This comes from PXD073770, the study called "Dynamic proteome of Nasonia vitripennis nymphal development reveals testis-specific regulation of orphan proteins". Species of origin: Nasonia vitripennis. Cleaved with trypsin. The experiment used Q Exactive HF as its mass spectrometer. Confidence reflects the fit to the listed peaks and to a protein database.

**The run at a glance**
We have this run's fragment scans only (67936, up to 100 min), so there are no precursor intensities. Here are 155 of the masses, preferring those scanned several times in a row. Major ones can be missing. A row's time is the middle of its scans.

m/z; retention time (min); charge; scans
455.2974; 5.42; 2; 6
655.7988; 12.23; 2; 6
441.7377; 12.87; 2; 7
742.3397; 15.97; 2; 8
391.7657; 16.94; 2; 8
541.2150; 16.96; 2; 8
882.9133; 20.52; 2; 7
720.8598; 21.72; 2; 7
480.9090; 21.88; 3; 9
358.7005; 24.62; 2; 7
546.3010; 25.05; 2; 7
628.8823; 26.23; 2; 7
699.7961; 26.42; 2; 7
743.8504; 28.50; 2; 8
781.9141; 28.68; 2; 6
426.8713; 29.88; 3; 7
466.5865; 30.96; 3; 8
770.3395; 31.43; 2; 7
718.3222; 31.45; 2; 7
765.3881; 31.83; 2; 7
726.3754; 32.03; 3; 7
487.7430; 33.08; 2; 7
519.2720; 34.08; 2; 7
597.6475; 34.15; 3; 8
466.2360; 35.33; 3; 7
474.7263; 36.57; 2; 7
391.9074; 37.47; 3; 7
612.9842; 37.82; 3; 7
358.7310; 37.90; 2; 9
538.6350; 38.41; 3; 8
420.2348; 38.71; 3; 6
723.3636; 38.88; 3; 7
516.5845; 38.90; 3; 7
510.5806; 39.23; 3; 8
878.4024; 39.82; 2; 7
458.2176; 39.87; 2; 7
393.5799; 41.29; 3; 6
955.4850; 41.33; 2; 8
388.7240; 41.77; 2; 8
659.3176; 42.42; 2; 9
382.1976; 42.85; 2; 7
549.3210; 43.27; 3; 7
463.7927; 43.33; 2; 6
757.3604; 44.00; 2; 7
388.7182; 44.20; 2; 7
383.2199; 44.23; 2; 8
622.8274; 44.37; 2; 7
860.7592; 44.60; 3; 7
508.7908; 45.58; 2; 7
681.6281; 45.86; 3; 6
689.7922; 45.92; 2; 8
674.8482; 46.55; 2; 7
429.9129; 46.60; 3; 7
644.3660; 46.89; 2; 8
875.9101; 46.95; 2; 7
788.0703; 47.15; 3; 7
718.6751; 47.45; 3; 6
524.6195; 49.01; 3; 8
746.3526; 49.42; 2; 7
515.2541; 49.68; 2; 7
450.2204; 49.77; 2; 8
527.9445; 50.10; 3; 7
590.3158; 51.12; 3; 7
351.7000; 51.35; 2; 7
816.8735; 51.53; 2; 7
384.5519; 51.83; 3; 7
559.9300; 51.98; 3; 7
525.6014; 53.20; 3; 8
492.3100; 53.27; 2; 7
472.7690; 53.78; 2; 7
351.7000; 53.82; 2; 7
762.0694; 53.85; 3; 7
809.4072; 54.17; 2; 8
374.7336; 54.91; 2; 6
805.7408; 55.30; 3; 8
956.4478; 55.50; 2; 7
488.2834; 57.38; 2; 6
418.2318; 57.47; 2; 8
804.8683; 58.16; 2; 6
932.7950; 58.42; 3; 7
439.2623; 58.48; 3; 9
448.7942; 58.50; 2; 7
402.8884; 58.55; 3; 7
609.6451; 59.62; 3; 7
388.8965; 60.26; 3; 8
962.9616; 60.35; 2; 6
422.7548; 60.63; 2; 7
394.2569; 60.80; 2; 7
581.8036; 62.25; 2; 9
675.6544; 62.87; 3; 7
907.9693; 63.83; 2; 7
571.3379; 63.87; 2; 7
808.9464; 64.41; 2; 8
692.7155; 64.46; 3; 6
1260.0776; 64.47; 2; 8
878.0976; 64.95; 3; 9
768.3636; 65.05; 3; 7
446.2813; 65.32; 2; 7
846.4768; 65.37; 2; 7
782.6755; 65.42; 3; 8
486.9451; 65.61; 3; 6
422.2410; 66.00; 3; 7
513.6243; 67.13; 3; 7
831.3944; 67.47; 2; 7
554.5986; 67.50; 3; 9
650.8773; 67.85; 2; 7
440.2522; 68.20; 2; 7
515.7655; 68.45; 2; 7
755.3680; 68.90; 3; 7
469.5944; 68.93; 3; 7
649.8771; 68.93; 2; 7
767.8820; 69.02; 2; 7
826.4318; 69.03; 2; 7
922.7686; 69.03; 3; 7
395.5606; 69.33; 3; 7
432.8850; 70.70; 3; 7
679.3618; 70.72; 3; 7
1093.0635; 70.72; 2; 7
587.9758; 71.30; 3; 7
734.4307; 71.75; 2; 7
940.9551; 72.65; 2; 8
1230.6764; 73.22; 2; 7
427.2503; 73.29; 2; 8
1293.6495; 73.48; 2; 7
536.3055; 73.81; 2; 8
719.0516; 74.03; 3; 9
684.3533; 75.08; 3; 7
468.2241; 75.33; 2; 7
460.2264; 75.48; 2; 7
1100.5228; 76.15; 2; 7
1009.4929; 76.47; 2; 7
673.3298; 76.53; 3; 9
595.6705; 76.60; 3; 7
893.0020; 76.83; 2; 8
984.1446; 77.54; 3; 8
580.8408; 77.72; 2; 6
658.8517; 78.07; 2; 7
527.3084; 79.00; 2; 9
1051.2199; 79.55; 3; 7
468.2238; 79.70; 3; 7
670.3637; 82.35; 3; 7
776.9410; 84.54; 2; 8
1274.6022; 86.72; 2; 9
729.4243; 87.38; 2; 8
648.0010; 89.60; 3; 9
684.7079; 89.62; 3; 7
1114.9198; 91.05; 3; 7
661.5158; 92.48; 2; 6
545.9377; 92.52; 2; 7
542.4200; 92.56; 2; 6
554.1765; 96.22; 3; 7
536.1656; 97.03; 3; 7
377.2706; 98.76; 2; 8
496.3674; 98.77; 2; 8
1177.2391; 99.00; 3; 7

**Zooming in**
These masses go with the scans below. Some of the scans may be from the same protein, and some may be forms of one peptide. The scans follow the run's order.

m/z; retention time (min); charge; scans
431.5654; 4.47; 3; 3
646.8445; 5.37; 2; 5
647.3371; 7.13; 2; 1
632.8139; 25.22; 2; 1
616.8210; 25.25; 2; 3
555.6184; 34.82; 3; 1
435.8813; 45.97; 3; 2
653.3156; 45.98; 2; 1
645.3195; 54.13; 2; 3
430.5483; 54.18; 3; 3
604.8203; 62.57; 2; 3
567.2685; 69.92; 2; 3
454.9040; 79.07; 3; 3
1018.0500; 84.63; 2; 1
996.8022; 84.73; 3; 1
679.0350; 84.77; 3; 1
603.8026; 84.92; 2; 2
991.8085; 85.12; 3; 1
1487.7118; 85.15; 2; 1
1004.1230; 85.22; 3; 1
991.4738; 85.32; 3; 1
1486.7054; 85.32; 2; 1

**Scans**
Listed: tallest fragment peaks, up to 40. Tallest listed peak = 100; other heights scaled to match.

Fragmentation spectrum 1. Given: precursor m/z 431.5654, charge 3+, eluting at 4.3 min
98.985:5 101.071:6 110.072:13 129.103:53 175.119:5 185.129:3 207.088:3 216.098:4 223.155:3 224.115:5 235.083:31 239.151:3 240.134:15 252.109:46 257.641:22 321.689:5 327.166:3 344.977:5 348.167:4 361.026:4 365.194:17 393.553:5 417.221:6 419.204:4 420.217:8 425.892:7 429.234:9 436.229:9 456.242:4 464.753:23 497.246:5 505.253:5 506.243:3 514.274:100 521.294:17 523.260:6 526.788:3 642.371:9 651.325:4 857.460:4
Plausible peptides:
1. NHIASQKPQNR, probability 0.99
Protein: Sodium/potassium-transporting ATPase subunit beta-2 (100120521, A0A7M7G561)
Fragment annotation: [(101.071, "imm. Q"), (110.072, "imm. H"), (175.119, "y1"), (185.129, "int. IA"), (216.098, "int. SQ"), (224.115, "a2"), (235.083, "b2-NH3"), (252.109, "b2"), (257.641, "y4^2+"), (321.689, "y5^2+"), (348.167, "b3-NH3"), (365.194, "b3"), (393.553, "y10^3+"), (417.221, "y3"), (419.204, "b4-NH3"), (425.892, "precursor-NH3^3+"), (429.234, "y7^2+"), (436.229, "b4"), (456.242, "y8-NH3^2+"), (464.753, "y8^2+"), (497.246, "y4-NH3"), (505.253, "b5-H2O"), (514.274, "y4"), (521.294, "y9^2+"), (523.260, "b5"), (642.371, "y5"), (651.325, "b6"), (857.460, "y7")]

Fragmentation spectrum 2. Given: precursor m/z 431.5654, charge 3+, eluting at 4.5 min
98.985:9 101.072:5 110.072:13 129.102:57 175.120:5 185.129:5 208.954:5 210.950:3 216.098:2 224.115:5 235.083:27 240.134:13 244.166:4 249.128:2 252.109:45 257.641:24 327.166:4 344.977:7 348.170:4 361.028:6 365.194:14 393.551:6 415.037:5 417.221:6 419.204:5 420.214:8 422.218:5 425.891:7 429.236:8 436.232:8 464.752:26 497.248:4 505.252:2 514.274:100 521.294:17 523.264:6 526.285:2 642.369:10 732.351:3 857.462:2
The same precursor as scan 1 and at about the same time. Shared peaks include scan 1's y4, y4^2+, y5, y7, y7^2+, y8^2+, y9^2+ and y10^3+.
Plausible peptides:
1. NHIASQKPQNR, probability 0.99
Protein: Sodium/potassium-transporting ATPase subunit beta-2 (100120521, A0A7M7G561)
Fragment annotation: [(101.072, "imm. Q"), (110.072, "imm. H"), (175.120, "y1"), (185.129, "int. IA"), (216.098, "int. SQ"), (224.115, "a2"), (235.083, "b2-NH3"), (249.128, "y4-NH3^2+"), (252.109, "b2"), (257.641, "y4^2+"), (348.170, "b3-NH3"), (365.194, "b3"), (393.551, "y10^3+"), (417.221, "y3"), (419.204, "b4-NH3"), (425.891, "precursor-NH3^3+"), (429.236, "y7^2+"), (436.232, "b4"), (464.752, "y8^2+"), (497.248, "y4-NH3"), (505.252, "b5-H2O"), (514.274, "y4"), (521.294, "y9^2+"), (523.264, "b5"), (642.369, "y5"), (857.462, "y7")]

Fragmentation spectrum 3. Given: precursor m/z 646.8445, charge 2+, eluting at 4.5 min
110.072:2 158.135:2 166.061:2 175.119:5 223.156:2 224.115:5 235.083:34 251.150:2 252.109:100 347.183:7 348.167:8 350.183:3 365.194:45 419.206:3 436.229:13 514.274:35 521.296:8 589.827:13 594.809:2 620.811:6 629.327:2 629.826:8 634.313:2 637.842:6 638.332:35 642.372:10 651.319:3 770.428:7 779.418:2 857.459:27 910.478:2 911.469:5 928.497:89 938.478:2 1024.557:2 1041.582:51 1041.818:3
Same neutral mass as scan 1, in a different charge state and at about the same time. Recurring here: that scan's b3, b4, b6, y1, y4, y5, y7 and y9^2+.
Plausible peptides:
1. NHIASQKPQNR, probability 0.99
Protein: Sodium/potassium-transporting ATPase subunit beta-2 (100120521, A0A7M7G561)
Fragment annotation: [(110.072, "imm. H"), (175.119, "y1"), (223.156, "int. HI-CO"), (224.115, "a2"), (235.083, "b2-NH3"), (251.150, "int. HI"), (252.109, "b2"), (347.183, "b3-H2O"), (348.167, "b3-NH3"), (365.194, "b3"), (419.206, "b4-NH3"), (436.229, "b4"), (514.274, "y4"), (521.296, "y9^2+"), (589.827, "y10^2+"), (637.842, "precursor-H2O^2+"), (638.332, "precursor-NH3^2+"), (642.372, "y5"), (651.319, "b6"), (770.428, "y6"), (779.418, "b7"), (857.459, "y7"), (910.478, "y8-H2O"), (911.469, "y8-NH3"), (928.497, "y8"), (1024.557, "y9-NH3"), (1041.582, "y9")]

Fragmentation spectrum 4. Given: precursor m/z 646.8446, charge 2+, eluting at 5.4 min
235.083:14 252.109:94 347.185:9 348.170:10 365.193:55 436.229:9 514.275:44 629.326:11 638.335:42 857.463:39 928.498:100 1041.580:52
The same precursor as scan 3. Recurring here: scan 3's b2, b3, b4, y4, y7, y8 and y9.
Plausible peptides:
1. NHIASQKPQNR, probability 0.90
Protein: Sodium/potassium-transporting ATPase subunit beta-2 (100120521, A0A7M7G561)
Fragment annotation: [(235.083, "b2-NH3"), (252.109, "b2"), (347.185, "b3-H2O"), (348.170, "b3-NH3"), (365.193, "b3"), (436.229, "b4"), (514.275, "y4"), (638.335, "precursor-NH3^2+"), (857.463, "y7"), (928.498, "y8"), (1041.580, "y9")]

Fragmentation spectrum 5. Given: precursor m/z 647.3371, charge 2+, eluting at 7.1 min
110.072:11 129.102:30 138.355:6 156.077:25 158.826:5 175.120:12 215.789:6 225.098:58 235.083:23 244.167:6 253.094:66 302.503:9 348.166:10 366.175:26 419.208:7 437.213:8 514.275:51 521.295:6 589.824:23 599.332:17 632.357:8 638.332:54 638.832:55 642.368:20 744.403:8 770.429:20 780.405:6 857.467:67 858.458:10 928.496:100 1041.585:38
Relative to scan 4, this peptide measures about 0.98 Da heavier. Shared peaks include that scan's y4, y7, y8 and y9. Moved by the same mass: that scan's b2 to 253.094, b3 to 366.175, b4 to 437.213.
Plausible peptides:
1. N(deam)HIASQKPQNR, probability 0.99
Protein: Sodium/potassium-transporting ATPase subunit beta-2 (100120521, A0A7M7G561)
Fragment annotation: [(110.072, "imm. H"), (175.120, "y1"), (225.098, "a2"), (235.083, "b2-H2O"), (253.094, "b2"), (348.166, "b3-H2O"), (366.175, "b3"), (419.208, "b4-H2O"), (437.213, "b4"), (514.275, "y4"), (521.295, "y9^2+"), (589.824, "y10^2+"), (638.332, "precursor-H2O^2+"), (638.832, "precursor-NH3^2+"), (642.368, "y5"), (770.429, "y6"), (780.405, "b7"), (857.467, "y7"), (928.496, "y8"), (1041.585, "y9")]

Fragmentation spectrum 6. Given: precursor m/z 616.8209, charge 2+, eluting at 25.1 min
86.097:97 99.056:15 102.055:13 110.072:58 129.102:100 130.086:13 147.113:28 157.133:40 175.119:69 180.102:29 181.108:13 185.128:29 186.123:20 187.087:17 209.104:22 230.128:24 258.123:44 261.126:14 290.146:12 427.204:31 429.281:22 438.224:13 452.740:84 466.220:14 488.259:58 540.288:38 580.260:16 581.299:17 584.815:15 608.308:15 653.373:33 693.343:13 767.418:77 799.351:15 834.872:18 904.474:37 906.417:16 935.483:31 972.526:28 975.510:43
Plausible peptides:
1. AWAHNIIHDR, probability 0.99
Protein: Sodium/potassium-transporting ATPase subunit beta-2 (100120521, A0A7M7G561)
Fragment annotation: [(86.097, "imm. L/I"), (110.072, "imm. H"), (175.119, "y1"), (181.108, "int. AH-CO"), (209.104, "int. AH"), (230.128, "a2"), (258.123, "b2"), (290.146, "y2"), (427.204, "y3"), (438.224, "a4"), (452.740, "y7^2+"), (466.220, "b4"), (488.259, "y8^2+"), (540.288, "y4"), (580.260, "b5"), (581.299, "y9^2+"), (608.308, "precursor-NH3^2+"), (653.373, "y5"), (693.343, "b6"), (767.418, "y6"), (904.474, "y7"), (975.510, "y8")]

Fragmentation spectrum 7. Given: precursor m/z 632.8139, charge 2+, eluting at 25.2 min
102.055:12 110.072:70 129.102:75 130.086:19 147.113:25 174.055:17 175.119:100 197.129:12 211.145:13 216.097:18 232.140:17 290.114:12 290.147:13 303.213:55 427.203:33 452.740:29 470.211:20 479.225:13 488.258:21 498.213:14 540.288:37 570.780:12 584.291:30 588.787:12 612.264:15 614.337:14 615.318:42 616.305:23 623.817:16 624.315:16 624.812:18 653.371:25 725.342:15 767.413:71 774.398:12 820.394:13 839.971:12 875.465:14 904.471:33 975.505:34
Compared with scan 6, the neutral mass is about 31.99 Da heavier. Recurring here: that scan's y3, y4, y5, y6, y7, y7^2+, y8 and y8^2+. Shifted by that mass: that scan's b2 to 290.114, b4 to 498.213, b6 to 725.342.
Plausible peptides:
1. AW(diox)AHNIIHDR, probability 0.90
Protein: Sodium/potassium-transporting ATPase subunit beta-2 (100120521, A0A7M7G561)
Fragment annotation: [(110.072, "imm. H"), (175.119, "y1"), (290.114, "b2"), (290.147, "y2"), (427.203, "y3"), (452.740, "y7^2+"), (470.211, "a4"), (488.258, "y8^2+"), (498.213, "b4"), (540.288, "y4"), (588.787, "y9-NH3^2+"), (623.817, "precursor-H2O^2+"), (624.315, "precursor-H2O^2+ 13C"), (624.812, "precursor-H2O^2+ 13C2"), (653.371, "y5"), (725.342, "b6"), (767.413, "y6"), (820.394, "b7-H2O"), (904.471, "y7"), (975.505, "y8")]

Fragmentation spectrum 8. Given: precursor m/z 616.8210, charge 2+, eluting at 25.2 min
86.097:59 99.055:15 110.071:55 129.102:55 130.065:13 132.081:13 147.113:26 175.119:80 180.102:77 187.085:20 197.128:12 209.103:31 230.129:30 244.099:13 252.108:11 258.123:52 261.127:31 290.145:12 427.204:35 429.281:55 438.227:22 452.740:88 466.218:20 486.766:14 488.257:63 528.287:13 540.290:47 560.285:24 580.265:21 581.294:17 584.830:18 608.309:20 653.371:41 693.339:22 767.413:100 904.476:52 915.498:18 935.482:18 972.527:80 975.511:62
Same precursor as scan 6 and at about the same time. The peaks in common include scan 6's y4, y5, y6, y7, y7^2+, y8, y8^2+ and y9^2+.
Plausible peptides:
1. AWAHNIIHDR, probability 0.99
Protein: Sodium/potassium-transporting ATPase subunit beta-2 (100120521, A0A7M7G561)
Fragment annotation: [(86.097, "imm. L/I"), (110.071, "imm. H"), (175.119, "y1"), (209.103, "int. AH"), (230.129, "a2"), (252.108, "int. HN"), (258.123, "b2"), (290.145, "y2"), (427.204, "y3"), (438.227, "a4"), (452.740, "y7^2+"), (466.218, "b4"), (488.257, "y8^2+"), (540.290, "y4"), (580.265, "b5"), (581.294, "y9^2+"), (608.309, "precursor-NH3^2+"), (653.371, "y5"), (693.339, "b6"), (767.413, "y6"), (904.476, "y7"), (975.511, "y8")]

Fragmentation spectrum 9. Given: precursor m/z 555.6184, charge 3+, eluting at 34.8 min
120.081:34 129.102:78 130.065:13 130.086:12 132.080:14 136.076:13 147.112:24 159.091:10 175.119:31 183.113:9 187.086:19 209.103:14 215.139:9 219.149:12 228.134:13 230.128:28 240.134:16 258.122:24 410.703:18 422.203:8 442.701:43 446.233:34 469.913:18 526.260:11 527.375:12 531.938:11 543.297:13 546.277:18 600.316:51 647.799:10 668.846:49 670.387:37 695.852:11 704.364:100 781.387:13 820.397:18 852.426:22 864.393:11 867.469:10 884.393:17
Against scan 8, this peptide measures about 432.21 Da heavier. The peaks in common include that scan's b2 and y1. Shifted by that mass, divided by the ion's charge: scan 8's y7^2+ to 668.846 (y10^2+ here), y8^2+ to 704.364 (y11^2+ here).
Plausible peptides:
1. AWAHNIIHDRFER, probability 0.90
Protein: Sodium/potassium-transporting ATPase subunit beta-2 (100120521, A0A7M7G561)
Fragment annotation: [(120.081, "imm. F"), (159.091, "imm. W"), (175.119, "y1"), (230.128, "a2"), (258.122, "b2"), (446.233, "y10^3+"), (469.913, "y11^3+"), (531.938, "y12^3+"), (543.297, "y8^2+"), (600.316, "y9^2+"), (668.846, "y10^2+"), (695.852, "y11-NH3^2+"), (704.364, "y11^2+")]

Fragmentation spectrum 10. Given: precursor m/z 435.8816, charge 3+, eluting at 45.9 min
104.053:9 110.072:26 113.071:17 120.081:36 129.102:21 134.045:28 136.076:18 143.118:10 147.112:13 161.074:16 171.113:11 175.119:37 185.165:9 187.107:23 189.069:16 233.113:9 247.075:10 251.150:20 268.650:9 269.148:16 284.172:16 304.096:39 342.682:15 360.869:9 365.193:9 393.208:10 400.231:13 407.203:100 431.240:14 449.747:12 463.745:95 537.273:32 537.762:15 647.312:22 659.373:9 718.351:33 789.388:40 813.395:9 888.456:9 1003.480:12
Plausible peptides:
1. RGSVHFELM(ox)VD, probability 0.95
Protein: Sodium/potassium-transporting ATPase subunit beta-2 (100120521, A0A7M7G561)
Fragment annotation: [(104.053, "imm. M"), (110.072, "imm. H"), (120.081, "imm. F"), (134.045, "y1"), (187.107, "int. SV"), (233.113, "y2"), (269.148, "b5^2+"), (342.682, "b6^2+"), (400.231, "b4"), (407.203, "b7^2+"), (463.745, "b8^2+"), (813.395, "b7")]
Looks chimeric with: IGMDVAASEFHK, 3+, precursor 435.55. Ions: y1 147.112, b2 171.113, y2 284.172, y3 431.240, y5 647.312, y6 718.351, y7 789.388, y8 888.456, y9 1003.480

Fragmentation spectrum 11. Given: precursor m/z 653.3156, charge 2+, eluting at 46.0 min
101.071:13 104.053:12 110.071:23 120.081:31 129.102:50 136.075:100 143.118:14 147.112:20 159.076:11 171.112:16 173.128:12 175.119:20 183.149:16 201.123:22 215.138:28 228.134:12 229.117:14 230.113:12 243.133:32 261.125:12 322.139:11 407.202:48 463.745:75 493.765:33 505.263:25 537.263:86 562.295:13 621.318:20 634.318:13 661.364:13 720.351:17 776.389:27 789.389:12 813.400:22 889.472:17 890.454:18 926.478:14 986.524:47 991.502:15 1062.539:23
The same neutral mass as scan 10, in a different charge state and at about the same time. Shared peaks include scan 10's b7, b7^2+ and b8^2+.
Plausible peptides:
1. RGSVHFELM(ox)VD, probability 0.85
2. something else, probability 0.15
Protein: Sodium/potassium-transporting ATPase subunit beta-2 (100120521, A0A7M7G561)
Fragment annotation: [(104.053, "imm. M"), (110.071, "imm. H"), (120.081, "imm. F"), (407.202, "b7^2+"), (463.745, "b8^2+"), (537.263, "b9^2+"), (621.318, "precursor-CH4SO^2+"), (813.400, "b7"), (926.478, "b8")]

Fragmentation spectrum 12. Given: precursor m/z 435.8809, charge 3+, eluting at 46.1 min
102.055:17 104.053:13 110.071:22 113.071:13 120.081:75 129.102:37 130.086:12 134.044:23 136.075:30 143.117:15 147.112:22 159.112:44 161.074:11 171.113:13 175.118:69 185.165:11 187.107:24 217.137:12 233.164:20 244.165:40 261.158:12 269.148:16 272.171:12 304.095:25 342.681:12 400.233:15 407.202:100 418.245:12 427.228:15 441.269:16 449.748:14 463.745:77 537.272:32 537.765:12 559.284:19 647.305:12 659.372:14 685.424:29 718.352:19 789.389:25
The same precursor as scan 10 and at about the same time. Recurring here: that scan's b4, b5^2+, b6^2+, b7^2+, b8^2+ and y1.
Plausible peptides:
1. RGSVHFELM(ox)VD, probability 0.99
Protein: Sodium/potassium-transporting ATPase subunit beta-2 (100120521, A0A7M7G561)
Fragment annotation: [(102.055, "imm. E"), (104.053, "imm. M"), (110.071, "imm. H"), (120.081, "imm. F"), (134.044, "y1"), (269.148, "b5^2+"), (342.681, "b6^2+"), (400.233, "b4"), (407.202, "b7^2+"), (463.745, "b8^2+")]

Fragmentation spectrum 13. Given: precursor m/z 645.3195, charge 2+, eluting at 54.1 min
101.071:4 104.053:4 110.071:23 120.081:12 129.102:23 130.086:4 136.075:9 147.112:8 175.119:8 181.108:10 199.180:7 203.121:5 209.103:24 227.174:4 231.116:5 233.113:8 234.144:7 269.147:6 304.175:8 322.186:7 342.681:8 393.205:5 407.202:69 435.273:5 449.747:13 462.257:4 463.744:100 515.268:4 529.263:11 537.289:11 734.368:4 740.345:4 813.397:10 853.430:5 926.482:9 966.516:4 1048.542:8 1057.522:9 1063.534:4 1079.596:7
Relative to scan 11, the neutral mass is about 15.99 Da lighter. The peaks in common include that scan's b7, b7^2+, b8 and b8^2+. Moved by the same mass, divided by the ion's charge: that scan's b9^2+ to 529.263.
Plausible peptides:
1. RGSVHFELMVD, probability 0.99
Protein: Sodium/potassium-transporting ATPase subunit beta-2 (100120521, A0A7M7G561)
Fragment annotation: [(104.053, "imm. M"), (110.071, "imm. H"), (120.081, "imm. F"), (203.121, "int. MV-CO"), (231.116, "int. MV"), (233.113, "y2"), (269.147, "b5^2+"), (342.681, "b6^2+"), (407.202, "b7^2+"), (463.744, "b8^2+"), (529.263, "b9^2+"), (537.289, "b5"), (813.397, "b7"), (926.482, "b8"), (1057.522, "b9")]
Looks chimeric with: HALIIYDDLSK, 2+, precursor 644.35. Ions: y1 147.112, b2 209.103, y2 234.144, b3 322.186, b4 435.273, y4 462.257, y6 740.345, y7 853.430, y8 966.516, y9 1079.596

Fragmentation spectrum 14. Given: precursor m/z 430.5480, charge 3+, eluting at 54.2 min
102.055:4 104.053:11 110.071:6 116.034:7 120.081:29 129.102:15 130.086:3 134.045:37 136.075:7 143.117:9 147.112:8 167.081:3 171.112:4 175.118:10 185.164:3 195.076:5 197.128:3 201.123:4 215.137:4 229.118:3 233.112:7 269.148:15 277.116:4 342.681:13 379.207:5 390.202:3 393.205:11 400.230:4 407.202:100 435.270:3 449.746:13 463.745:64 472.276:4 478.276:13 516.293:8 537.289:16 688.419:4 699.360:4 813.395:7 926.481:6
The same neutral mass as scan 13, at another charge and at about the same time. The peaks in common include that scan's b5, b5^2+, b6^2+, b7, b7^2+, b8, b8^2+ and y2.
Plausible peptides:
1. RGSVHFELMVD, probability 0.99
Protein: Sodium/potassium-transporting ATPase subunit beta-2 (100120521, A0A7M7G561)
Fragment annotation: [(102.055, "imm. E"), (104.053, "imm. M"), (110.071, "imm. H"), (116.034, "y1-H2O"), (120.081, "imm. F"), (134.045, "y1"), (233.112, "y2"), (269.148, "b5^2+"), (277.116, "int. FE"), (342.681, "b6^2+"), (390.202, "int. FEL"), (400.230, "b4"), (407.202, "b7^2+"), (463.745, "b8^2+"), (537.289, "b5"), (813.395, "b7"), (926.481, "b8")]

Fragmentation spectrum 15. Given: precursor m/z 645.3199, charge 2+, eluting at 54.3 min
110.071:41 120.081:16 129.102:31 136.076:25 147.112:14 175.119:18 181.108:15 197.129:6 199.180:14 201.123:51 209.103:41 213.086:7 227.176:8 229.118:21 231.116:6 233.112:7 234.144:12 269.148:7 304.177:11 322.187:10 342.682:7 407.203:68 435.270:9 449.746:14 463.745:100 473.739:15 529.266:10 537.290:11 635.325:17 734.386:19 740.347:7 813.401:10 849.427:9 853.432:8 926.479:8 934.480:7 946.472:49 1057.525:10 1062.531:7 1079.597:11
The same precursor as scan 13 and at about the same time. The peaks in common include scan 13's b6^2+, b7, b7^2+, b8, b8^2+, b9, b9^2+ and y2.
Plausible peptides:
1. RGSVHFELMVD, probability 0.98
Protein: Sodium/potassium-transporting ATPase subunit beta-2 (100120521, A0A7M7G561)
Fragment annotation: [(110.071, "imm. H"), (120.081, "imm. F"), (233.112, "y2"), (269.148, "b5^2+"), (342.682, "b6^2+"), (407.203, "b7^2+"), (463.745, "b8^2+"), (529.266, "b9^2+"), (537.290, "b5"), (813.401, "b7"), (926.479, "b8"), (1057.525, "b9")]
Looks chimeric with: HALIIYDDLSK, 2+, precursor 644.35. Ions: y1 147.112, b2 209.103, y2 234.144, b3 322.187, b4 435.270, y6 740.347, y7 853.432, y9 1079.597

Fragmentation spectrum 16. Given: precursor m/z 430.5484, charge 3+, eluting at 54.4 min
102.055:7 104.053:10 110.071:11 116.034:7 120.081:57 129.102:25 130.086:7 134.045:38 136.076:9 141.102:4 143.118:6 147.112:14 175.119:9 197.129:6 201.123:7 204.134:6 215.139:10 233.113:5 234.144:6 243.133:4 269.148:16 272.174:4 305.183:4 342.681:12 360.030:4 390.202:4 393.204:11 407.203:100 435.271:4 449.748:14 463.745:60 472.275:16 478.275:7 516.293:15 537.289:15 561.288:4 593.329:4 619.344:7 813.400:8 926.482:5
Same neutral mass as scan 13, in a different charge state and at about the same time. Shared peaks include scan 13's b5, b5^2+, b6^2+, b7, b7^2+, b8, b8^2+ and y2.
Plausible peptides:
1. RGSVHFELMVD, probability 0.99
Protein: Sodium/potassium-transporting ATPase subunit beta-2 (100120521, A0A7M7G561)
Fragment annotation: [(102.055, "imm. E"), (104.053, "imm. M"), (110.071, "imm. H"), (116.034, "y1-H2O"), (120.081, "imm. F"), (134.045, "y1"), (215.139, "int. EL-CO"), (233.113, "y2"), (243.133, "int. EL"), (269.148, "b5^2+"), (342.681, "b6^2+"), (390.202, "int. FEL"), (407.203, "b7^2+"), (463.745, "b8^2+"), (537.289, "b5"), (813.400, "b7"), (926.482, "b8")]

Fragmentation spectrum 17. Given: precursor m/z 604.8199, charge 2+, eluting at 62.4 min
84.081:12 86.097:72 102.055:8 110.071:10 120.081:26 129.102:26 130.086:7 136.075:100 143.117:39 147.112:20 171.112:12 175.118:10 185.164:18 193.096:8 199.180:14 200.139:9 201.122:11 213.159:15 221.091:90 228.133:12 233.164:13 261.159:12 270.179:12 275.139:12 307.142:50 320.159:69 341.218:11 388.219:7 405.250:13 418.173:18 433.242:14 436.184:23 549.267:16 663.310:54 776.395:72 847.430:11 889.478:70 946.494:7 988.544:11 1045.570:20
Plausible peptides:
1. YGVLINIEC(cam)K, probability 0.99
Protein: Sodium/potassium-transporting ATPase subunit beta-2 (100120521, A0A7M7G561)
Fragment annotation: [(84.081, "imm. K-NH3"), (86.097, "imm. L/I"), (102.055, "imm. E"), (129.102, "y1-H2O"), (130.086, "y1-NH3"), (136.075, "imm. Y"), (147.112, "y1"), (185.164, "int. VL-CO"), (193.096, "a2"), (200.139, "int. IN-CO"), (213.159, "int. VL"), (221.091, "b2"), (228.133, "int. IN"), (270.179, "int. GVL"), (307.142, "y2"), (320.159, "b3"), (341.218, "int. LIN"), (405.250, "a4"), (418.173, "y3-H2O"), (433.242, "b4"), (436.184, "y3"), (549.267, "y4"), (663.310, "y5"), (776.395, "y6"), (889.478, "y7"), (988.544, "y8"), (1045.570, "y9")]

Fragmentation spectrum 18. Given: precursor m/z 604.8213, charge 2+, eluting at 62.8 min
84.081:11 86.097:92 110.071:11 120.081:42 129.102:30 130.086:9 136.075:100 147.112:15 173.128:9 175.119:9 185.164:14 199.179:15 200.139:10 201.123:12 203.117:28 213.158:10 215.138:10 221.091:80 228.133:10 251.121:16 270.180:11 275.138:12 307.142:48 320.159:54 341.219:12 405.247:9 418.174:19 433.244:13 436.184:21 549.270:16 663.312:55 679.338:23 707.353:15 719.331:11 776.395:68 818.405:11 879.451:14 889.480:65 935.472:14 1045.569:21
The same precursor as scan 17 and at about the same time. Recurring here: scan 17's y1, y2, y3, y4, y5, y6, y7 and y9.
Plausible peptides:
1. YGVLINIEC(cam)K, probability 0.99
Protein: Sodium/potassium-transporting ATPase subunit beta-2 (100120521, A0A7M7G561)
Fragment annotation: [(84.081, "imm. K-NH3"), (86.097, "imm. L/I"), (129.102, "y1-H2O"), (130.086, "y1-NH3"), (136.075, "imm. Y"), (147.112, "y1"), (185.164, "int. VL-CO"), (200.139, "int. IN-CO"), (213.158, "int. VL"), (221.091, "b2"), (228.133, "int. IN"), (270.180, "int. GVL"), (307.142, "y2"), (320.159, "b3"), (341.219, "int. LIN"), (405.247, "a4"), (418.174, "y3-H2O"), (433.244, "b4"), (436.184, "y3"), (549.270, "y4"), (663.312, "y5"), (776.395, "y6"), (889.480, "y7"), (1045.569, "y9")]

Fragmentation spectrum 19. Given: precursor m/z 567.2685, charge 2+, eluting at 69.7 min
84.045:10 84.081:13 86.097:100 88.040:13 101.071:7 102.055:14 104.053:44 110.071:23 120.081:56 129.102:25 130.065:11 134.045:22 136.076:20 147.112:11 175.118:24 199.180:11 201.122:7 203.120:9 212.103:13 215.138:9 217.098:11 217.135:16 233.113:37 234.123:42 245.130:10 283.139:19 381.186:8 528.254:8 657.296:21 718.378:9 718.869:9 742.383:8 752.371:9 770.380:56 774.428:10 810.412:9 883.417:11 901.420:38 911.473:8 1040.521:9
Compared with scan 14, the neutral mass is about 156.10 Da lighter. Shared peaks include that scan's y1 and y2. Shifted by that mass: that scan's b5 to 381.186 (b4 here), b7 to 657.296 (b6 here), b8 to 770.380 (b7 here).
Plausible peptides:
1. GSVHFELMVD, probability 0.99
Protein: Sodium/potassium-transporting ATPase subunit beta-2 (100120521, A0A7M7G561)
Fragment annotation: [(84.045, "imm. E-H2O"), (86.097, "imm. L/I"), (88.040, "imm. D"), (102.055, "imm. E"), (104.053, "imm. M"), (110.071, "imm. H"), (120.081, "imm. F"), (134.045, "y1"), (217.135, "int. LM-CO"), (233.113, "y2"), (245.130, "int. LM"), (381.186, "b4"), (528.254, "b5"), (657.296, "b6"), (742.383, "a7"), (752.371, "b7-H2O"), (770.380, "b7"), (883.417, "b8-H2O"), (901.420, "b8")]

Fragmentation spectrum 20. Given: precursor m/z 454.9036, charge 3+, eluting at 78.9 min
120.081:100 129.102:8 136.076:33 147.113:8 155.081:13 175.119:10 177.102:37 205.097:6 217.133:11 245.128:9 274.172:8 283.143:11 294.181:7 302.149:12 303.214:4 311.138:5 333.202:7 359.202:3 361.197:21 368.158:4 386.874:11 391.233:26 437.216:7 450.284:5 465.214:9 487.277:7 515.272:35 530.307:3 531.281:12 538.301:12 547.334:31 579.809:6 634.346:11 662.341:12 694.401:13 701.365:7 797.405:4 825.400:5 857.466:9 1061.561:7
Plausible peptides:
1. RGFPGFYFPFK, probability 0.99
Protein: Sodium/potassium-transporting ATPase subunit beta-2 (100120521, A0A7M7G561)
Fragment annotation: [(120.081, "imm. F"), (129.102, "y1-H2O"), (136.076, "imm. Y"), (147.113, "y1"), (155.081, "int. PG"), (177.102, "int. GF-CO"), (205.097, "int. GF"), (217.133, "int. FP-CO"), (245.128, "int. FP"), (283.143, "int. FY-CO"), (294.181, "y2"), (302.149, "int. GFP"), (311.138, "int. FY"), (333.202, "a3"), (361.197, "b3"), (368.158, "int. GFY"), (391.233, "y3"), (465.214, "int. PGFY"), (487.277, "a5"), (515.272, "b5"), (538.301, "y4"), (634.346, "a6"), (662.341, "b6"), (701.365, "y5"), (797.405, "a7"), (825.400, "b7")]

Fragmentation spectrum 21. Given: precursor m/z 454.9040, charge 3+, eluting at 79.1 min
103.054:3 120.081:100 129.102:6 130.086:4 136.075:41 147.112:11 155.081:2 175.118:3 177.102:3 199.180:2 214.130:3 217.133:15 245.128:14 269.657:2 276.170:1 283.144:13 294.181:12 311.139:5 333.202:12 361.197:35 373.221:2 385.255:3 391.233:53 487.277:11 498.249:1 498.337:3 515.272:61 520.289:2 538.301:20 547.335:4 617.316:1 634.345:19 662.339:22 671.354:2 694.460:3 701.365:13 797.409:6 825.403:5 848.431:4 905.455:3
Same precursor as scan 20 and at about the same time. The peaks in common include scan 20's b5, b6, b7, y1, y2, y3, y4 and y5.
Plausible peptides:
1. RGFPGFYFPFK, probability 0.99
Protein: Sodium/potassium-transporting ATPase subunit beta-2 (100120521, A0A7M7G561)
Fragment annotation: [(120.081, "imm. F"), (129.102, "y1-H2O"), (130.086, "y1-NH3"), (136.075, "imm. Y"), (147.112, "y1"), (155.081, "int. PG"), (214.130, "b2"), (217.133, "int. FP-CO"), (245.128, "int. FP"), (269.657, "y4^2+"), (276.170, "y2-H2O"), (283.144, "int. FY-CO"), (294.181, "y2"), (311.139, "int. FY"), (333.202, "a3"), (361.197, "b3"), (373.221, "y3-H2O"), (391.233, "y3"), (487.277, "a5"), (498.249, "b5-NH3"), (515.272, "b5"), (520.289, "y4-H2O"), (538.301, "y4"), (634.345, "a6"), (662.339, "b6"), (701.365, "y5"), (797.409, "a7"), (825.403, "b7"), (848.431, "y6"), (905.455, "y7")]

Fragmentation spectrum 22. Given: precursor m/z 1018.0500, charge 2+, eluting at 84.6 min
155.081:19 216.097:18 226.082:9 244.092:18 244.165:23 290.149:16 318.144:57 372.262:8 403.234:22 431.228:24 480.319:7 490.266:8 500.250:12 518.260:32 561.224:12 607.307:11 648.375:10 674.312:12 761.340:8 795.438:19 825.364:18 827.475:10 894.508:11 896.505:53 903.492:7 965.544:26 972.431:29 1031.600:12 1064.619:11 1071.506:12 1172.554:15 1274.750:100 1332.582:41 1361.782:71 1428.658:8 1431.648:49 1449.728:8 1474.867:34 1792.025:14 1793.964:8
Plausible peptides:
1. NEPGYLSPLVAVFFEKPK, probability 0.99
Protein: Sodium/potassium-transporting ATPase subunit beta-2 (100120521, A0A7M7G561)
Fragment annotation: [(155.081, "int. PG"), (216.097, "a2"), (226.082, "b2-H2O"), (244.092, "b2"), (244.165, "y2"), (318.144, "int. PGY"), (372.262, "y3"), (431.228, "int. PGYL"), (480.319, "int. PLVAV"), (518.260, "int. PGYLS"), (561.224, "b5"), (648.375, "y5"), (674.312, "b6"), (761.340, "b7"), (795.438, "y6"), (894.508, "y7"), (896.505, "y16^2+"), (965.544, "y8"), (1064.619, "y9"), (1274.750, "y11"), (1361.782, "y12"), (1474.867, "y13")]
Looks chimeric with: SSFNGIVC(cam)TVFGNSGFMGR, 2+, precursor 1018.97. Ions: y8 825.364, y9 972.431, y10 1071.506, y11 1172.554, y12 1332.582, y13 1431.648

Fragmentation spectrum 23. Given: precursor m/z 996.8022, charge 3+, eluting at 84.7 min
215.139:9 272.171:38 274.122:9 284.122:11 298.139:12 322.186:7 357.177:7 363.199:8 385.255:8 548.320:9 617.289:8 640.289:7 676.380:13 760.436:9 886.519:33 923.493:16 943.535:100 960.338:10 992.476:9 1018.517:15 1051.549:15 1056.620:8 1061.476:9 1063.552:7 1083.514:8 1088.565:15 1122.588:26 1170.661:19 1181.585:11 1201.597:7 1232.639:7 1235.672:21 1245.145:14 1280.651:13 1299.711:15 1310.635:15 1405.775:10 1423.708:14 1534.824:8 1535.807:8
Plausible peptides:
1. DTVW(ox)VSC(cam)EGENPADIENIGPIQYIPR, probability 0.40
2. something else, probability 0.60
Protein: Sodium/potassium-transporting ATPase subunit beta-2 (100120521, A0A7M7G561), if the peptide is right
Fragment annotation: [(272.171, "y2"), (284.122, "int. PAD"), (298.139, "b3-H2O"), (357.177, "int. IEN"), (385.255, "y3"), (548.320, "y4"), (617.289, "b5"), (640.289, "int. PADIEN"), (676.380, "y5"), (886.519, "y7"), (943.535, "y8"), (1056.620, "y9"), (1170.661, "y10"), (1299.711, "y11")]

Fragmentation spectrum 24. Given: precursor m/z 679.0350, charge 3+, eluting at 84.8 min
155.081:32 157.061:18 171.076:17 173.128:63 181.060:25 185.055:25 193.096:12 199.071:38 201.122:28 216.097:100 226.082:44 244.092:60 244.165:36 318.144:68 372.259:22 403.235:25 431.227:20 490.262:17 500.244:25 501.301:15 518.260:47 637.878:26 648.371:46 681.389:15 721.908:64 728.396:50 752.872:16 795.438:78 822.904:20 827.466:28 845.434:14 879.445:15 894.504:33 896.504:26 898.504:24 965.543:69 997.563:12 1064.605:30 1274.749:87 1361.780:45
The same neutral mass as scan 22, in a different charge state and at about the same time. The peaks in common include that scan's y5, y6, y7, y8, y9, y11, y12 and y16^2+.
Plausible peptides:
1. NEPGYLSPLVAVFFEKPK, probability 0.99
Protein: Sodium/potassium-transporting ATPase subunit beta-2 (100120521, A0A7M7G561)
Fragment annotation: [(155.081, "int. PG"), (173.128, "int. LS-CO"), (201.122, "int. LS"), (216.097, "a2"), (226.082, "b2-H2O"), (244.092, "b2"), (244.165, "y2"), (318.144, "int. PGY"), (372.259, "y3"), (431.227, "int. PGYL"), (501.301, "y4"), (518.260, "int. PGYLS"), (637.878, "y11^2+"), (648.371, "y5"), (681.389, "y12^2+"), (795.438, "y6"), (894.504, "y7"), (896.504, "y16^2+"), (965.543, "y8"), (1064.605, "y9"), (1274.749, "y11"), (1361.780, "y12")]

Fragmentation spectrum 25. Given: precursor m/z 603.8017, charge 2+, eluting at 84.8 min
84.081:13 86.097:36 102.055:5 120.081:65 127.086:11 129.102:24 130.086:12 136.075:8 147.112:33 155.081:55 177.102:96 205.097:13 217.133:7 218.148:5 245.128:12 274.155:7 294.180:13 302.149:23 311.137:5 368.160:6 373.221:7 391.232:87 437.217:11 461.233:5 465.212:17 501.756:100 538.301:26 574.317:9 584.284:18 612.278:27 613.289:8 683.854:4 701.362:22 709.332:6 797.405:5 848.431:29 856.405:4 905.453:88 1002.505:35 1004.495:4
Against scan 20, this peptide measures about 156.10 Da lighter. Shared peaks include that scan's y1, y2, y3, y4 and y5. Moved by the same mass: scan 20's b3 to 205.097 (b2 here).
Plausible peptides:
1. GFPGFYFPFK, probability 0.99
Protein: Sodium/potassium-transporting ATPase subunit beta-2 (100120521, A0A7M7G561)
Fragment annotation: [(84.081, "imm. K-NH3"), (120.081, "imm. F"), (127.086, "int. PG-CO"), (129.102, "y1-H2O"), (130.086, "y1-NH3"), (136.075, "imm. Y"), (147.112, "y1"), (155.081, "int. PG"), (177.102, "a2"), (205.097, "b2"), (217.133, "int. FP-CO"), (245.128, "int. FP"), (274.155, "a3"), (294.180, "y2"), (302.149, "b3"), (311.137, "int. FY"), (368.160, "int. GFY"), (373.221, "y3-H2O"), (391.232, "y3"), (465.212, "int. PGFY"), (501.756, "y8^2+"), (538.301, "y4"), (612.278, "int. PGFYF"), (701.362, "y5"), (709.332, "int. PGFYFP"), (848.431, "y6"), (905.453, "y7"), (1002.505, "y8")]

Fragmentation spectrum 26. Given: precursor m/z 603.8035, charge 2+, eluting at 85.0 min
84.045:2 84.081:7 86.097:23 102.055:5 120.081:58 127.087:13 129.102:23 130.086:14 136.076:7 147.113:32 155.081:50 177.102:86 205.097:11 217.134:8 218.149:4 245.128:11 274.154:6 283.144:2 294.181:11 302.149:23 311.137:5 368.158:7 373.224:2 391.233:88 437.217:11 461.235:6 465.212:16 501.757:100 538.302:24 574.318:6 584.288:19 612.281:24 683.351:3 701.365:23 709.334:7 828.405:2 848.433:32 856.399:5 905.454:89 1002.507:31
The same precursor as scan 25 and at about the same time. Recurring here: that scan's y2, y3, y4, y5, y6, y7, y8 and y8^2+.
Plausible peptides:
1. GFPGFYFPFK, probability 0.99
Protein: Sodium/potassium-transporting ATPase subunit beta-2 (100120521, A0A7M7G561)
Fragment annotation: [(84.081, "imm. K-NH3"), (120.081, "imm. F"), (127.087, "int. PG-CO"), (129.102, "y1-H2O"), (130.086, "y1-NH3"), (136.076, "imm. Y"), (147.113, "y1"), (155.081, "int. PG"), (177.102, "a2"), (205.097, "b2"), (217.134, "int. FP-CO"), (245.128, "int. FP"), (274.154, "a3"), (283.144, "int. FY-CO"), (294.181, "y2"), (302.149, "b3"), (311.137, "int. FY"), (368.158, "int. GFY"), (373.224, "y3-H2O"), (391.233, "y3"), (465.212, "int. PGFY"), (501.757, "y8^2+"), (538.302, "y4"), (612.281, "int. PGFYF"), (701.365, "y5"), (709.334, "int. PGFYFP"), (848.433, "y6"), (905.454, "y7"), (1002.507, "y8")]

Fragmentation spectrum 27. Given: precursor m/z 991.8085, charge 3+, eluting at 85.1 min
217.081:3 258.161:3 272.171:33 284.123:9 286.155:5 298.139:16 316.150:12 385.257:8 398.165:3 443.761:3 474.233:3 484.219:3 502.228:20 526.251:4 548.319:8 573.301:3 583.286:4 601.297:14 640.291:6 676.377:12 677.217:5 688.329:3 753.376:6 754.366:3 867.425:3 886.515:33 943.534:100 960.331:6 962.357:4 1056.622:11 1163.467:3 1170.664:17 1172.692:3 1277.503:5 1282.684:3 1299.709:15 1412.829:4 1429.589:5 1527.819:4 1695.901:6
Plausible peptides:
1. DTVWVSC(cam)EGENPADIENIGPIQYIPR isolated at M+1, probability 0.98
Protein: Sodium/potassium-transporting ATPase subunit beta-2 (100120521, A0A7M7G561)
Fragment annotation: [(217.081, "b2"), (258.161, "int. VW-CO"), (272.171, "y2"), (284.123, "int. PAD"), (286.155, "int. VW"), (298.139, "b3-H2O"), (316.150, "b3"), (385.257, "y3"), (398.165, "int. GENP"), (443.761, "y7^2+"), (474.233, "a4"), (484.219, "b4-H2O"), (502.228, "b4"), (526.251, "int. PADIE"), (548.319, "y4"), (573.301, "a5"), (583.286, "b5-H2O"), (601.297, "b5"), (640.291, "int. PADIEN"), (676.377, "y5"), (688.329, "b6"), (886.515, "y7"), (943.534, "y8"), (1056.622, "y9"), (1163.467, "b10"), (1170.664, "y10"), (1277.503, "b11"), (1282.684, "y11-NH3"), (1299.709, "y11"), (1527.819, "y13"), (1695.901, "y15")]

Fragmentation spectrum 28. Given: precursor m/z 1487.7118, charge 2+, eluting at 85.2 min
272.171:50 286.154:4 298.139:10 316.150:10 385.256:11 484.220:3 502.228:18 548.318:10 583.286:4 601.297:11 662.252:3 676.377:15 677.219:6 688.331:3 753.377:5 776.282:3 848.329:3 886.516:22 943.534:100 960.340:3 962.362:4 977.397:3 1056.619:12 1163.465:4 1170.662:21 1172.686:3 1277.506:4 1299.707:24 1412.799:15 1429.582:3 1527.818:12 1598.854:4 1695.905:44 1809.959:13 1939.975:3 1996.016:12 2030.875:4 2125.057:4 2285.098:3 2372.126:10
Plausible peptides:
1. DTVWVSC(cam)EGENPADIENIGPIQYIPR isolated at M+2, probability 0.99
Protein: Sodium/potassium-transporting ATPase subunit beta-2 (100120521, A0A7M7G561)
Fragment annotation: [(272.171, "y2"), (286.154, "int. VW"), (298.139, "b3-H2O"), (316.150, "b3"), (385.256, "y3"), (484.220, "b4-H2O"), (502.228, "b4"), (548.318, "y4"), (583.286, "b5-H2O"), (601.297, "b5"), (676.377, "y5"), (688.331, "b6"), (886.516, "y7"), (943.534, "y8"), (977.397, "b8"), (1056.619, "y9"), (1163.465, "b10"), (1170.662, "y10"), (1277.506, "b11"), (1299.707, "y11"), (1412.799, "y12"), (1527.818, "y13"), (1598.854, "y14"), (1695.905, "y15"), (1809.959, "y16"), (1996.016, "y18"), (2125.057, "y19"), (2285.098, "y20"), (2372.126, "y21")]

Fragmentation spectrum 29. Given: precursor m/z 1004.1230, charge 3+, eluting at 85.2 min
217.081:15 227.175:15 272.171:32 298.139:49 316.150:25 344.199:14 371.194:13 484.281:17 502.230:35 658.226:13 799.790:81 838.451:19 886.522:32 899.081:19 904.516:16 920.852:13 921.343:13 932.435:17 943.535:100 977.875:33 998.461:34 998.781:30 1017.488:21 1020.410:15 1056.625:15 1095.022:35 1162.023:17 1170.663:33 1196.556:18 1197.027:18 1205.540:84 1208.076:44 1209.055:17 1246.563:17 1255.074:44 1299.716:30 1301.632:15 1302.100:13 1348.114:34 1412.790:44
Plausible peptides:
1. DTVWVSC(cam)EGENPADIENIGPIQYIPR with a calcium ion in place of two protons (+37.947 Da) (unlocalised), probability 0.90
Protein: Sodium/potassium-transporting ATPase subunit beta-2 (100120521, A0A7M7G561)
Fragment annotation: [(217.081, "b2"), (272.171, "y2"), (298.139, "b3-H2O"), (316.150, "b3"), (502.230, "b4"), (886.522, "y7"), (899.081, "y23^3+"), (943.535, "y8"), (998.461, "precursor-NH3^3+"), (1017.488, "y18^2+"), (1056.625, "y9"), (1162.023, "y20^2+"), (1170.663, "y10"), (1197.027, "y21-NH3^2+"), (1205.540, "y21^2+"), (1246.563, "y22-NH3^2+"), (1255.074, "y22^2+"), (1299.716, "y11"), (1348.114, "y23^2+"), (1412.790, "y12")]

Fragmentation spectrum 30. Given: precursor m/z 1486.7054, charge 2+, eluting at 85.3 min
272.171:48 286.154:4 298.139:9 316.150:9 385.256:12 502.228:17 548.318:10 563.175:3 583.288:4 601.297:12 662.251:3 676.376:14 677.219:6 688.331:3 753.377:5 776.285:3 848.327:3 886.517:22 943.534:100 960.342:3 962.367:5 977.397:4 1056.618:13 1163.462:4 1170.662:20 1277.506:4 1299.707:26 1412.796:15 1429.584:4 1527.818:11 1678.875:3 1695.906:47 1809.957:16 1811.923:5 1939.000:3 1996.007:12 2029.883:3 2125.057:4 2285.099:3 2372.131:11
Against scan 29, the neutral mass is about 37.95 Da lighter. Shared peaks include scan 29's b4, y2, y7, y8, y9, y10, y11 and y12.
Plausible peptides:
1. DTVWVSC(cam)EGENPADIENIGPIQYIPR, probability 0.99
Protein: Sodium/potassium-transporting ATPase subunit beta-2 (100120521, A0A7M7G561)
Fragment annotation: [(272.171, "y2"), (286.154, "int. VW"), (298.139, "b3-H2O"), (316.150, "b3"), (385.256, "y3"), (502.228, "b4"), (548.318, "y4"), (583.288, "b5-H2O"), (601.297, "b5"), (676.376, "y5"), (688.331, "b6"), (886.517, "y7"), (943.534, "y8"), (977.397, "b8"), (1056.618, "y9"), (1163.462, "b10"), (1170.662, "y10"), (1277.506, "b11"), (1299.707, "y11"), (1412.796, "y12"), (1527.818, "y13"), (1678.875, "y15-NH3"), (1695.906, "y15"), (1809.957, "y16"), (1939.000, "y17"), (1996.007, "y18"), (2029.883, "b18"), (2125.057, "y19"), (2285.099, "y20"), (2372.131, "y21")]

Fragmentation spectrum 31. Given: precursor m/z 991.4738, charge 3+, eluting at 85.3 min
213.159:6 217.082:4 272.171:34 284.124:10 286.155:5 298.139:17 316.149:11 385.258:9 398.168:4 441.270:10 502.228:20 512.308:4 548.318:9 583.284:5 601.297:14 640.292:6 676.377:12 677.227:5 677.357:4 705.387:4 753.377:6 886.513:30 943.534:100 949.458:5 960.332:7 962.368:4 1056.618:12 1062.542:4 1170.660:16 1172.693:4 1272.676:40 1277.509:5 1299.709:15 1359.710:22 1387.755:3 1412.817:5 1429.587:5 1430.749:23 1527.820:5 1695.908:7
The same neutral mass as scan 30, at another charge and at about the same time. Recurring here: that scan's y5, y7, y8, y9, y10, y11, y13 and y15.
Plausible peptides:
1. DTVWVSC(cam)EGENPADIENIGPIQYIPR, probability 0.99
Protein: Sodium/potassium-transporting ATPase subunit beta-2 (100120521, A0A7M7G561)
Fragment annotation: [(217.082, "b2"), (272.171, "y2"), (284.124, "int. PAD"), (286.155, "int. VW"), (298.139, "b3-H2O"), (316.149, "b3"), (385.258, "y3"), (398.168, "int. GENP"), (502.228, "b4"), (548.318, "y4"), (583.284, "b5-H2O"), (601.297, "b5"), (640.292, "int. PADIEN"), (676.377, "y5"), (886.513, "y7"), (943.534, "y8"), (1056.618, "y9"), (1170.660, "y10"), (1277.509, "b11"), (1299.709, "y11"), (1527.820, "y13"), (1695.908, "y15")]

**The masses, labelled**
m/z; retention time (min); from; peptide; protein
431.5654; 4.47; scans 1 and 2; NHIASQKPQNR; Sodium/potassium-transporting ATPase subunit beta-2 (A0A7M7G561)
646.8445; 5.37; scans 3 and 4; NHIASQKPQNR; Sodium/potassium-transporting ATPase subunit beta-2 (A0A7M7G561)
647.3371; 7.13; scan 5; N(deam)HIASQKPQNR; Sodium/potassium-transporting ATPase subunit beta-2 (A0A7M7G561)
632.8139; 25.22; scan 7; AW(diox)AHNIIHDR; Sodium/potassium-transporting ATPase subunit beta-2 (A0A7M7G561)
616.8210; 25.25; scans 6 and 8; AWAHNIIHDR; Sodium/potassium-transporting ATPase subunit beta-2 (A0A7M7G561)
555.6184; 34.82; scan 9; AWAHNIIHDRFER; Sodium/potassium-transporting ATPase subunit beta-2 (A0A7M7G561)
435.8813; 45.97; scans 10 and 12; RGSVHFELM(ox)VD; Sodium/potassium-transporting ATPase subunit beta-2 (A0A7M7G561)
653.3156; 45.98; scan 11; RGSVHFELM(ox)VD; Sodium/potassium-transporting ATPase subunit beta-2 (A0A7M7G561)
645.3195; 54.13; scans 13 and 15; RGSVHFELMVD; Sodium/potassium-transporting ATPase subunit beta-2 (A0A7M7G561)
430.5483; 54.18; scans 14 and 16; RGSVHFELMVD; Sodium/potassium-transporting ATPase subunit beta-2 (A0A7M7G561)
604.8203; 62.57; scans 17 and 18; YGVLINIEC(cam)K; Sodium/potassium-transporting ATPase subunit beta-2 (A0A7M7G561)
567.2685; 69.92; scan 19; GSVHFELMVD; Sodium/potassium-transporting ATPase subunit beta-2 (A0A7M7G561)
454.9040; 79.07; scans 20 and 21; RGFPGFYFPFK; Sodium/potassium-transporting ATPase subunit beta-2 (A0A7M7G561)
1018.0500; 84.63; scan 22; NEPGYLSPLVAVFFEKPK; Sodium/potassium-transporting ATPase subunit beta-2 (A0A7M7G561)
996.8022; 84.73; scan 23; DTVW(ox)VSC(cam)EGENPADIENIGPIQYIPR (only a guess); Sodium/potassium-transporting ATPase subunit beta-2 (A0A7M7G561), if the peptide is right
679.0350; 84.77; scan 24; NEPGYLSPLVAVFFEKPK; Sodium/potassium-transporting ATPase subunit beta-2 (A0A7M7G561)
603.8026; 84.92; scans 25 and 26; GFPGFYFPFK; Sodium/potassium-transporting ATPase subunit beta-2 (A0A7M7G561)
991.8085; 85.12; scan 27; DTVWVSC(cam)EGENPADIENIGPIQYIPR isolated at M+1; Sodium/potassium-transporting ATPase subunit beta-2 (A0A7M7G561)
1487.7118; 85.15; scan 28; DTVWVSC(cam)EGENPADIENIGPIQYIPR isolated at M+2; Sodium/potassium-transporting ATPase subunit beta-2 (A0A7M7G561)
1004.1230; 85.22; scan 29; DTVWVSC(cam)EGENPADIENIGPIQYIPR, carrying a calcium ion in place of two protons (+37.947 Da) at an undetermined site; Sodium/potassium-transporting ATPase subunit beta-2 (A0A7M7G561)
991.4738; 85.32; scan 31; DTVWVSC(cam)EGENPADIENIGPIQYIPR; Sodium/potassium-transporting ATPase subunit beta-2 (A0A7M7G561)
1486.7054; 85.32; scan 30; DTVWVSC(cam)EGENPADIENIGPIQYIPR; Sodium/potassium-transporting ATPase subunit beta-2 (A0A7M7G561)

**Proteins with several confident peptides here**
- Scans 1, 2, 3, 4, 5, 6, 7, 8, 9, 10, 11, 12, 13, 14, 15, 16, 17, 18, 19, 20, 21, 22, 24, 25, 26, 27, 28, 29, 30 and 31: 10 peptides of Sodium/potassium-transporting ATPase subunit beta-2 (100120521, A0A7M7G561). These scans cover residues 214-313 of its 313 residues. Scan 23 may belong here too.